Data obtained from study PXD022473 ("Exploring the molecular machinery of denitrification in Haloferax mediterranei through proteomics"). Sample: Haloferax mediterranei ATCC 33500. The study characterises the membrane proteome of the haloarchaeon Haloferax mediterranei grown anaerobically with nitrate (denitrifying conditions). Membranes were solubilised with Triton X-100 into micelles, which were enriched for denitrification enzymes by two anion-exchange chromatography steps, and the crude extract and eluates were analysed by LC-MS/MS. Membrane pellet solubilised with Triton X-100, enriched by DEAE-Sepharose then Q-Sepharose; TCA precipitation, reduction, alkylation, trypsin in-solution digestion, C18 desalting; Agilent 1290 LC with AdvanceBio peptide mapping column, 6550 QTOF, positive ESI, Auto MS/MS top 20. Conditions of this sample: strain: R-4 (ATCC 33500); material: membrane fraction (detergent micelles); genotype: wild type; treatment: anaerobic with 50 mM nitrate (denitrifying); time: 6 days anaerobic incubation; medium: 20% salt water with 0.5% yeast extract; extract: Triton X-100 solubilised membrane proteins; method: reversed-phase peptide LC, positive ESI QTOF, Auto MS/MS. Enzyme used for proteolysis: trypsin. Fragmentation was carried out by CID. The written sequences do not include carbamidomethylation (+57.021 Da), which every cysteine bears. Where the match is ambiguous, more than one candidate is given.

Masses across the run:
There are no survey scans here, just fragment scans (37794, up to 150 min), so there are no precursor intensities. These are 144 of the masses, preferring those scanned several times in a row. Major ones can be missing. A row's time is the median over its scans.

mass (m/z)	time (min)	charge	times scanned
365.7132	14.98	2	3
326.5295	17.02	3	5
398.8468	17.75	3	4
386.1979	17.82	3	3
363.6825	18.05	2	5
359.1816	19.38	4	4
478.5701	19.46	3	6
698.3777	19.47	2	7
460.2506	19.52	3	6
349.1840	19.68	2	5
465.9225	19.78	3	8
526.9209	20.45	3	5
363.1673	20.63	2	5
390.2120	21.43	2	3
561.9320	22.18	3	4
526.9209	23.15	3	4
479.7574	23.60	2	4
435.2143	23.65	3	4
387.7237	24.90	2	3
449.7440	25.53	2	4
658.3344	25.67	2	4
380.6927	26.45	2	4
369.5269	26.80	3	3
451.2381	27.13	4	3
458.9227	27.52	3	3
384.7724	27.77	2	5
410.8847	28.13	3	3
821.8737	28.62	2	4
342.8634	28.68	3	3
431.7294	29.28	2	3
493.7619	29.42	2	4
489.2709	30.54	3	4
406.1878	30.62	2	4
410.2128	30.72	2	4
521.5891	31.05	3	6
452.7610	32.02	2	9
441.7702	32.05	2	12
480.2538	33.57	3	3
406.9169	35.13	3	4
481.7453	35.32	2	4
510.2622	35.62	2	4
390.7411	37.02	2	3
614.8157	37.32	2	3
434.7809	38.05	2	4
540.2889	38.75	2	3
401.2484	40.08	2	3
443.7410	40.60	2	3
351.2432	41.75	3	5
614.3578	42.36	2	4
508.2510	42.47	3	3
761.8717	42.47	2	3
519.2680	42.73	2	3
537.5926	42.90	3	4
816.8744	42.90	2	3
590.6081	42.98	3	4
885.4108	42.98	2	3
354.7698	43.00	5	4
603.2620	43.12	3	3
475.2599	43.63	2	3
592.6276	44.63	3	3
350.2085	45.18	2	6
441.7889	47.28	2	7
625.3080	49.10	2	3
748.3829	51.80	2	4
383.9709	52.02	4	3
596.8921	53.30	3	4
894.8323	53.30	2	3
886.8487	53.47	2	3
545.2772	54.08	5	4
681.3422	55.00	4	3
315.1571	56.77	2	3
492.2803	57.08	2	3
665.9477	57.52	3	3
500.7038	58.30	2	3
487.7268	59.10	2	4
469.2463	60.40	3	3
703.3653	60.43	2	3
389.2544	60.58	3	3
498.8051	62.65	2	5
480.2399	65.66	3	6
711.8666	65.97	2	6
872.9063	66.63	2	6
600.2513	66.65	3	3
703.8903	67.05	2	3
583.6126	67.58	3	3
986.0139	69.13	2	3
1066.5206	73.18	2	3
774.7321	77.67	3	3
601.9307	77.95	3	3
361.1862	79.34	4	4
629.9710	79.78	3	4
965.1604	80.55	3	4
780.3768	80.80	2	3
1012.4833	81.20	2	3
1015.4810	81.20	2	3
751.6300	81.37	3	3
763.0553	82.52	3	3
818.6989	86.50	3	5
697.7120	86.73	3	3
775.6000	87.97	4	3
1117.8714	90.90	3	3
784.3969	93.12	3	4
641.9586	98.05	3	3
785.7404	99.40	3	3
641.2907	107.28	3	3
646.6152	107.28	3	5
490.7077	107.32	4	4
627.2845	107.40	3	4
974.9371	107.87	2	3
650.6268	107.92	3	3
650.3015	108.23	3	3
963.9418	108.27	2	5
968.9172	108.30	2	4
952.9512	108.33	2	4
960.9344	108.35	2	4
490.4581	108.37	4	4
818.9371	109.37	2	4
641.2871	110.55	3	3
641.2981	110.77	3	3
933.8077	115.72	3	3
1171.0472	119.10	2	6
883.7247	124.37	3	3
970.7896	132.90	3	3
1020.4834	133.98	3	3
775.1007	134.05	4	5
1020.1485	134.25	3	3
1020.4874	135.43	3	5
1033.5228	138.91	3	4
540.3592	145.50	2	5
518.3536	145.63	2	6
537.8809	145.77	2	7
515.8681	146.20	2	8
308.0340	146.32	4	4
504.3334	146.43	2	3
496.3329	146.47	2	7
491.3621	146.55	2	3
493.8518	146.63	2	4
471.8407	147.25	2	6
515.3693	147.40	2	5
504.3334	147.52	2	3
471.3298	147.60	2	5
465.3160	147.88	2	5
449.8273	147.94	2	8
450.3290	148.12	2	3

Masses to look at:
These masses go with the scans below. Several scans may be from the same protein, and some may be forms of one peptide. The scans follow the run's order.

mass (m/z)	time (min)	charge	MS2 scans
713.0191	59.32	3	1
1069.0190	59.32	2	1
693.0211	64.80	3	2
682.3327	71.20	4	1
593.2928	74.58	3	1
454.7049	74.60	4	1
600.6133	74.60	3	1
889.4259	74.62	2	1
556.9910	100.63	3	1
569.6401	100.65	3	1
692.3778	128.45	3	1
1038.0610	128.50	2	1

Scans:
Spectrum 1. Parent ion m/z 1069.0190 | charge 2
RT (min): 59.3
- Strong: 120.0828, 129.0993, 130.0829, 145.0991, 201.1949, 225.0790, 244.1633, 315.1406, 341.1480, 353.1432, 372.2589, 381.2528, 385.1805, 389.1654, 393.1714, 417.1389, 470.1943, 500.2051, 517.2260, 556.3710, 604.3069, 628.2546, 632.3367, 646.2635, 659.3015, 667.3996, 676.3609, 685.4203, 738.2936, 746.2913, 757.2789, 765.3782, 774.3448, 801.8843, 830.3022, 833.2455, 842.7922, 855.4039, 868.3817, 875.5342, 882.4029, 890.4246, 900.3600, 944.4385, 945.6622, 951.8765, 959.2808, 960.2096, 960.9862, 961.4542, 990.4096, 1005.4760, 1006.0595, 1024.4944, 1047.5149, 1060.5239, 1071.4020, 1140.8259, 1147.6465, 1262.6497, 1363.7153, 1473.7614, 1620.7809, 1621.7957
Best match: TDATQEQTDVESFEALKPK (99%)
Protein: Catalase-peroxidase (perA, I3R5Q4)
Fragment matches: 120.08 is imm(F); 244.16 is y2; 372.26 is y3; 389.17 is b4; 500.21 is b5-NH3; 517.23 is b5; 556.37 is y5; 628.25 is b6-H2O; 646.26 is b6; 685.42 is y6; 960.99 is y17^2; 990.41 is b9; 1060.52 is precursor-NH3^2; 1147.65 is y10; 1262.65 is y11; 1363.72 is y12; 1473.76 is y13-H2O; 1620.78 is y14; 1621.80 is y14 isotope

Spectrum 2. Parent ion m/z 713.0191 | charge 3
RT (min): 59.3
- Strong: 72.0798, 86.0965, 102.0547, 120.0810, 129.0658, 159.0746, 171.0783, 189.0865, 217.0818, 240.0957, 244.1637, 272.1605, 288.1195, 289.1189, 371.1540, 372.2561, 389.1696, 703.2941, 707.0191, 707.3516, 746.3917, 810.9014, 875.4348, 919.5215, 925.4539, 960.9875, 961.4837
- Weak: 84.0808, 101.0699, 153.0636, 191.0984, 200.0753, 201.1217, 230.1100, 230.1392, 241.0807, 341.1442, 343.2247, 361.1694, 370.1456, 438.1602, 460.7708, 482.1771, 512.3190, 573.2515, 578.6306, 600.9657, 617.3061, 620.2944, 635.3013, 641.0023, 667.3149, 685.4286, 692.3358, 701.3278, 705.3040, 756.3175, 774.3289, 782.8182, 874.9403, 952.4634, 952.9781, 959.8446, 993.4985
Same neutral mass as scan 1, at another charge and at about the same time. Recurring here: scan 1's b4, y2, y3, y6 and y17^2.
Best match: TDATQEQTDVESFEALKPK (99%)
Protein: Catalase-peroxidase (perA, I3R5Q4)
Fragment matches: 72.08 is imm(V); 84.08 is imm(K-NH3); 86.10 is imm(L/I); 101.07 is imm(Q); 102.05 is imm(E); 120.08 is imm(F); 189.09 is a2; 217.08 is b2; 244.16 is y2; 288.12 is b3; 361.17 is a4; 371.15 is b4-H2O; 372.26 is y3; 389.17 is b4; 685.43 is y6; 707.02 is precursor-H2O^3; 707.35 is precursor-NH3^3; 746.39 is y13^2; 756.32 is b7-H2O; 774.33 is b7; 810.90 is y14^2; 874.94 is y15^2; 919.52 is y8; 925.45 is y16^2; 952.46 is y17-NH3^2; 960.99 is y17^2; 961.48 is y17^2 isotope

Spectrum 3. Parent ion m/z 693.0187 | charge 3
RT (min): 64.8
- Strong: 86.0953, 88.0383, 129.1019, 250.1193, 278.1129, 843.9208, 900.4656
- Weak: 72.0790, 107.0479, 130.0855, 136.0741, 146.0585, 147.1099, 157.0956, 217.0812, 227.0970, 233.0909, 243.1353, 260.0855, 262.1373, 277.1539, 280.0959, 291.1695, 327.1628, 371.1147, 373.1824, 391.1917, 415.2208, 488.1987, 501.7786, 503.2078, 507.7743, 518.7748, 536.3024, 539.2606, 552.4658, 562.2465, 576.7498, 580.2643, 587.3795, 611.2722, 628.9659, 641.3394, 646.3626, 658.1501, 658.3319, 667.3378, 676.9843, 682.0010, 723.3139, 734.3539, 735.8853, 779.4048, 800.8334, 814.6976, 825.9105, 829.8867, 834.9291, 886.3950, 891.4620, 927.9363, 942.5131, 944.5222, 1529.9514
Best match: NYIESGVDEKPEELLVDK (90%)
Protein: Catalase-peroxidase (perA, I3R5Q4)
Fragment matches: 72.08 is imm(V); 86.10 is imm(L/I); 88.04 is imm(D); 129.10 is y1-H2O; 130.09 is y1-NH3; 136.07 is imm(Y); 147.11 is y1; 157.10 is internal-GV; 217.08 is internal-ES; 243.14 is internal-IE; 250.12 is a2; 262.14 is y2; 277.15 is internal-YI; 278.11 is b2; 373.18 is b3-H2O; 391.19 is b3; 503.21 is b4-NH3; 587.38 is y5; 735.89 is y13^2; 779.40 is y14^2; 834.93 is y15-H2O^2; 843.92 is y15^2; 891.46 is y16-H2O^2; 900.47 is y16^2; 942.51 is y8

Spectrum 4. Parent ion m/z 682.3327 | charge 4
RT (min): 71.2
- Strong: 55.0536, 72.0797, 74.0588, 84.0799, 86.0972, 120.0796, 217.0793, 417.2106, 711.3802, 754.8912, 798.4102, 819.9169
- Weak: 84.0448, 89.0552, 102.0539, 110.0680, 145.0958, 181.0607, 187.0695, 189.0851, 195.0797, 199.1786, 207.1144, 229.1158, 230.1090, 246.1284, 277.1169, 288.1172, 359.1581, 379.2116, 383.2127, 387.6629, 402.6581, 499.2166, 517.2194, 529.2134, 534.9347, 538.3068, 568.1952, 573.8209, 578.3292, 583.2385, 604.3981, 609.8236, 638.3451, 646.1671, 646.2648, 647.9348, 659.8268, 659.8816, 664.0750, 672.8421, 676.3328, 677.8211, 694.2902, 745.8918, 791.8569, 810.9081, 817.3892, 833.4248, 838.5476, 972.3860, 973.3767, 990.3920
Best match: TDATQEQTDVESFEALKPK[Carbamyl]ADGFR (40%)
Protein: Catalase-peroxidase (perA, I3R5Q4), if the peptide is right
Fragment matches: 72.08 is imm(V); 74.06 is a1; 84.04 is imm(E-H2O); 84.08 is imm(K-NH3); 86.10 is imm(L/I); 102.05 is imm(E); 120.08 is imm(F); 187.07 is internal-DA; 189.09 is a2; 217.08 is b2; 229.12 is internal-VE; 246.13 is y6^3; 277.12 is internal-FE; 288.12 is b3; 379.21 is y3; 417.21 is y7^2; 499.22 is b5-H2O; 517.22 is b5; 646.26 is b6; 677.82 is precursor-H2O^4; 711.38 is y12^2; 745.89 is y13-H2O^2; 754.89 is y13^2; 810.91 is y14-NH3^2; 833.42 is y7; 972.39 is b9-H2O; 973.38 is b9-NH3; 990.39 is b9

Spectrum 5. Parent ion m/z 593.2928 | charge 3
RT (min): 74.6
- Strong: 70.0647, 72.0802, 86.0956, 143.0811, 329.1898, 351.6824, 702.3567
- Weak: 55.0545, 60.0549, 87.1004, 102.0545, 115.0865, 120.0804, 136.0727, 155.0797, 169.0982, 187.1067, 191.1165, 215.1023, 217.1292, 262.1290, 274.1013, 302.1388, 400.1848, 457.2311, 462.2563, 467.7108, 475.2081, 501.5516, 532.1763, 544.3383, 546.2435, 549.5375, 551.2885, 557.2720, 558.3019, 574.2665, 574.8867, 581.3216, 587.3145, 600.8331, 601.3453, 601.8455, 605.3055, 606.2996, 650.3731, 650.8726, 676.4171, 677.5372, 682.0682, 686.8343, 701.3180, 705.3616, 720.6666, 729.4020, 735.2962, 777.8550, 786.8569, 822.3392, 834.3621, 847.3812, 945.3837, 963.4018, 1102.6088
Best match: AAADAGYDVEIPFEPGR (90%)
Protein: Catalase-peroxidase (perA, I3R5Q4)
Fragment matches: 70.06 is imm(P); 72.08 is imm(V); 86.10 is imm(L/I); 87.10 is imm(L/I) isotope; 102.05 is imm(E); 115.09 is a2; 120.08 is imm(F); 143.08 is b2; 155.08 is internal-PG; 187.11 is internal-DV-CO; 215.10 is internal-DV; 329.19 is y3; 351.68 is y6^2; 400.18 is b5; 457.23 is internal-DVEI; 605.31 is y5; 702.36 is y6; 735.30 is b8; 834.36 is b9; 945.38 is b10-H2O; 963.40 is b10

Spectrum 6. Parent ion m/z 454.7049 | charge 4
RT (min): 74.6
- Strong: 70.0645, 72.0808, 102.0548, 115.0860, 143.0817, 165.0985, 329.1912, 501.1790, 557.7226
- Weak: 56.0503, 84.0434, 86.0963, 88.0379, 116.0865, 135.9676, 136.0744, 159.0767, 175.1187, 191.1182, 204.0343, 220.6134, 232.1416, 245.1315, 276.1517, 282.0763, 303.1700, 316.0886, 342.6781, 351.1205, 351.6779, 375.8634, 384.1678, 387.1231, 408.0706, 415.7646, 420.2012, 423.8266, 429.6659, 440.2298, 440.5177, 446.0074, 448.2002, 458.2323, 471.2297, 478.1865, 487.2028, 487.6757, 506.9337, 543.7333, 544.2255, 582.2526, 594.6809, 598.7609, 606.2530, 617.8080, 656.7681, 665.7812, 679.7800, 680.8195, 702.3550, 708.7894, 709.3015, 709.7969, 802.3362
Best match: AAADAGYDVEIPFEPGR and a potassium ion in place of a proton (+37.956 Da), position not fixed by the fragments (40%)
Protein: Catalase-peroxidase (perA, I3R5Q4), if the peptide is right
Fragment matches: 70.06 is imm(P); 72.08 is imm(V); 84.04 is imm(E-H2O); 86.10 is imm(L/I); 88.04 is imm(D); 102.05 is imm(E); 115.09 is a2; 136.07 is imm(Y); 143.08 is b2; 165.10 is y3^2; 175.12 is y1; 220.61 is y4-H2O^2; 232.14 is y2; 329.19 is y3; 342.68 is y6-H2O^2; 351.68 is y6^2; 440.23 is y4-H2O; 458.23 is y4; 598.76 is y10^2; 702.36 is y6

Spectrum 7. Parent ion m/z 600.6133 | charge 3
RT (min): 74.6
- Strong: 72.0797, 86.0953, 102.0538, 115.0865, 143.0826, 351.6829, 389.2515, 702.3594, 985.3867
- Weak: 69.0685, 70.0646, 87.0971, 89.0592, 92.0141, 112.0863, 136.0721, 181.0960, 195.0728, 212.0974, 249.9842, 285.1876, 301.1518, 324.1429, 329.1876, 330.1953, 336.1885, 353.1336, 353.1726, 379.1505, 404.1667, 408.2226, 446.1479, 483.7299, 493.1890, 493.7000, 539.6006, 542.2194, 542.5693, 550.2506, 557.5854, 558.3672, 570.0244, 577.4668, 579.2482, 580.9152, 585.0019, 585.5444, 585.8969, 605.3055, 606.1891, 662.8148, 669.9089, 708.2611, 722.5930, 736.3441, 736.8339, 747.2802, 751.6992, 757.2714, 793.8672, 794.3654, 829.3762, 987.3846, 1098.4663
Compared with scan 5, this peptide measures about 21.96 Da heavier. Recurring here: that scan's b2, y3, y5, y6 and y6^2. Shifted by that mass: scan 5's b8 to 757.27.
Best match: AAADAGYDVEIPFEPGR and a sodium ion in place of a proton (+21.982 Da), position not fixed by the fragments (90%)
Protein: Catalase-peroxidase (perA, I3R5Q4)
Fragment matches: 70.06 is imm(P); 72.08 is imm(V); 86.10 is imm(L/I); 87.10 is imm(L/I) isotope; 102.05 is imm(E); 112.09 is imm(R-NH3); 115.09 is a2; 143.08 is b2; 329.19 is y3; 351.68 is y6^2; 408.22 is y7^2; 605.31 is y5; 702.36 is y6; 736.34 is y13^2; 757.27 is b8; 793.87 is y14^2; 794.37 is y14^2 isotope; 829.38 is y15^2; 985.39 is b10; 1098.47 is b11

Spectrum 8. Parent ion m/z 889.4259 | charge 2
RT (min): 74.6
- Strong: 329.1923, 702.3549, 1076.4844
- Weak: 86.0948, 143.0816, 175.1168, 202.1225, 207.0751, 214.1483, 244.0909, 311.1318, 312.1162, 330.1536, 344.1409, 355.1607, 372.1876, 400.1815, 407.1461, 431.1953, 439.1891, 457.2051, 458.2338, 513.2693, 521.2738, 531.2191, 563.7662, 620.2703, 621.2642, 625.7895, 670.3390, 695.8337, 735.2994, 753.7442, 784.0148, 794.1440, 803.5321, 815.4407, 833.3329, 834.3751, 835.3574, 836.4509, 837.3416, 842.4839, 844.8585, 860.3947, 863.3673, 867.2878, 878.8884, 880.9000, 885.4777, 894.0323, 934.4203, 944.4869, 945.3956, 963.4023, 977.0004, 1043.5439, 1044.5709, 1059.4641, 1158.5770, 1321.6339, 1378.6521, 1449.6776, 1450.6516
The same neutral mass as scan 5, in a different charge state and at about the same time. Shared peaks include scan 5's b2, b5, b8, b9, b10, y3 and y6.
Best match: AAADAGYDVEIPFEPGR (99%)
Protein: Catalase-peroxidase (perA, I3R5Q4)
Fragment matches: 86.09 is imm(L/I); 143.08 is b2; 175.12 is y1; 244.09 is internal-DAG; 311.13 is b4-H2O; 329.19 is y3; 372.19 is a5; 400.18 is b5; 439.19 is b6-H2O; 457.21 is b6; 458.23 is y4; 513.27 is y9-H2O^2; 620.27 is b7; 702.35 is y6; 735.30 is b8; 815.44 is y7; 834.38 is b9; 880.90 is precursor-NH3^2; 944.49 is y8; 945.40 is b10-H2O; 963.40 is b10; 1043.54 is y9; 1076.48 is b11; 1158.58 is y10; 1321.63 is y11; 1378.65 is y12; 1449.68 is b14

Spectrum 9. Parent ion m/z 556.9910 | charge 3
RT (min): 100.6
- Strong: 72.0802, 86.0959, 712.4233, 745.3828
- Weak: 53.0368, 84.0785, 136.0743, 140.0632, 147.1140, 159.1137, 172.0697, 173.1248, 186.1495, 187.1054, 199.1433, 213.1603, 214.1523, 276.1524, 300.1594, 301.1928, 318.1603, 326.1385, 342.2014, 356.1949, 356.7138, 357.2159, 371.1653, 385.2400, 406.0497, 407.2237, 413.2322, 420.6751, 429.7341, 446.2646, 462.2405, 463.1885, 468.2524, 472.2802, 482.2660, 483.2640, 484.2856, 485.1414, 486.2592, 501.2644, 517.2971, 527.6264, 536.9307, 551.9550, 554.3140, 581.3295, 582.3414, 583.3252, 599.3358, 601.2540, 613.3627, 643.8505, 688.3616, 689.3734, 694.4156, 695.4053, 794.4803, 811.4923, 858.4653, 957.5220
Best match: VSLADLIVLGGNAAVEK (99%)
Protein: Catalase-peroxidase (perA, I3R5Q4)
Fragment matches: 72.08 is imm(V); 86.10 is imm(L/I); 147.11 is y1; 159.11 is a2; 172.07 is internal-GN; 187.11 is b2; 213.16 is internal-IV; 276.15 is y2; 342.20 is internal-DLI; 356.19 is internal-NAAV; 357.22 is y3-H2O; 429.73 is y9^2; 446.26 is y4; 468.25 is b5-H2O; 486.26 is b5; 517.30 is y5; 581.33 is b6-H2O; 599.34 is b6; 688.36 is y7; 694.42 is b7-H2O; 712.42 is b7; 745.38 is y8; 811.49 is b8; 858.47 is y9; 957.52 is y10

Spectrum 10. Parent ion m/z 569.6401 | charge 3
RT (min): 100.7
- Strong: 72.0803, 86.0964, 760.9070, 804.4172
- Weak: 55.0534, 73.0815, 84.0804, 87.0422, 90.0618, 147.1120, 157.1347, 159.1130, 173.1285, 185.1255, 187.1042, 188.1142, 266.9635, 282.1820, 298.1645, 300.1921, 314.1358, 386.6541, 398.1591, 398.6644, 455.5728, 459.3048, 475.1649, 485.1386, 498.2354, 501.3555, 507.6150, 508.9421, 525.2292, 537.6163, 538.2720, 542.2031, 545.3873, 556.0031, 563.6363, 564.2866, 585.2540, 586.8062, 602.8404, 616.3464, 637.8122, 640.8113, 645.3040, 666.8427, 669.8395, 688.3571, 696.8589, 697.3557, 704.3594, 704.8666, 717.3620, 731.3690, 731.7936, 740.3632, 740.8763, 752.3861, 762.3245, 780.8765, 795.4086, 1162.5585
Best match: none found

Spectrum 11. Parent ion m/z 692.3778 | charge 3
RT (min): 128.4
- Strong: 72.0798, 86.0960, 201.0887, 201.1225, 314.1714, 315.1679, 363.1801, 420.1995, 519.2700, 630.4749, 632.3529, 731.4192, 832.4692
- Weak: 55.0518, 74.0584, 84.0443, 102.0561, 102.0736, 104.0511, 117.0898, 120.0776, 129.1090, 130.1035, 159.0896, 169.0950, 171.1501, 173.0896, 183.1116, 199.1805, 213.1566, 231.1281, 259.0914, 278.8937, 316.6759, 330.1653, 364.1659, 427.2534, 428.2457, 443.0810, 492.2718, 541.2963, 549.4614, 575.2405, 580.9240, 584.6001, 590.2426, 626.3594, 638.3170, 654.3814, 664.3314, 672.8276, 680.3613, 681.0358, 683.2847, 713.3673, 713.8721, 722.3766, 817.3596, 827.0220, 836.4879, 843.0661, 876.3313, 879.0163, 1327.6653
Best match: AELLNLTVEEMTVLVGGMR (90%)
Protein: Catalase-peroxidase (perA, I3R5Q4)
Fragment matches: 72.08 is imm(V); 74.06 is imm(T); 84.04 is imm(E-H2O); 86.10 is imm(L/I); 102.06 is imm(E); 104.05 is imm(M); 173.09 is a2; 183.11 is internal-TV-H2O; 201.09 is b2; 201.12 is internal-TV; 259.09 is internal-EE; 314.17 is b3; 330.17 is internal-TVE; 363.18 is y3; 420.20 is y4; 427.25 is b4; 428.25 is internal-NLTV; 519.27 is y5; 541.30 is b5; 632.35 is y6; 654.38 is b6; 731.42 is y7; 832.47 is y8; 836.49 is b8-H2O

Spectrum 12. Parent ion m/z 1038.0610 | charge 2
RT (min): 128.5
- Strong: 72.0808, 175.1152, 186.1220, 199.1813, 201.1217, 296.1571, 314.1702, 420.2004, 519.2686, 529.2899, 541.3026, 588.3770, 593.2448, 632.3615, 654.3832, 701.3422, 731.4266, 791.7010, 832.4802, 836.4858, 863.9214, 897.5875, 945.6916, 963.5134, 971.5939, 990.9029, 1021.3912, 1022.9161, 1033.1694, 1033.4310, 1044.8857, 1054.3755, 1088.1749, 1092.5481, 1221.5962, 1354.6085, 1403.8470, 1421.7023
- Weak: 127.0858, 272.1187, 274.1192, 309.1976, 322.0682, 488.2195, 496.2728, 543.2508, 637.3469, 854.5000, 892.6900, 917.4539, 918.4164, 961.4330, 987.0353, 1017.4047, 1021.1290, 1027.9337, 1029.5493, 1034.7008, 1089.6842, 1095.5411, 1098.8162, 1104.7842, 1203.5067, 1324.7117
The same neutral mass as scan 11, in a different charge state and at about the same time. The peaks in common include that scan's b3, b5, b6, y4, y5, y6, y7 and y8.
Best match: AELLNLTVEEMTVLVGGMR (90%)
Protein: Catalase-peroxidase (perA, I3R5Q4)
Fragment matches: 72.08 is imm(V); 201.12 is internal-TV; 296.16 is b3-H2O; 314.17 is b3; 420.20 is y4; 519.27 is y5; 541.30 is b5; 632.36 is y6; 637.35 is b6-NH3; 654.38 is b6; 731.43 is y7; 832.48 is y8; 836.49 is b8-H2O; 854.50 is b8; 963.51 is y9; 1029.55 is precursor-NH3^2; 1092.55 is y10; 1095.54 is b10-NH3; 1221.60 is y11; 1421.70 is y13

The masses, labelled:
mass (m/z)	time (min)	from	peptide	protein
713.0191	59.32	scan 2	TDATQEQTDVESFEALKPK	perA
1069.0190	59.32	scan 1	TDATQEQTDVESFEALKPK	perA
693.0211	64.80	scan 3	NYIESGVDEKPEELLVDK	perA
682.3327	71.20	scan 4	TDATQEQTDVESFEALKPK[Carbamyl]ADGFR (only a guess)	perA, if the peptide is right
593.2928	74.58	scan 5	AAADAGYDVEIPFEPGR	perA
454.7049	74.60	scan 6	AAADAGYDVEIPFEPGR plus a potassium ion in place of a proton (+37.956 Da), site not determined (only a guess)	perA, if the peptide is right
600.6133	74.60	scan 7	AAADAGYDVEIPFEPGR and a sodium ion in place of a proton (+21.982 Da), position not fixed by the fragments	perA
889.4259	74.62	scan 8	AAADAGYDVEIPFEPGR	perA
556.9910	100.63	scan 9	VSLADLIVLGGNAAVEK	perA
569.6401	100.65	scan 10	not assigned	-
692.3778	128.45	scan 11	AELLNLTVEEMTVLVGGMR	perA
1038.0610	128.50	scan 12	AELLNLTVEEMTVLVGGMR	perA

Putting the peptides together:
- Scans 1, 2, 3, 5, 7, 8, 9, 11 and 12: 5 peptides of Catalase-peroxidase (perA, I3R5Q4). These scans cover residues 511-563 and 569-605 of its 714 residues. Scans 4 and 6 may belong here too.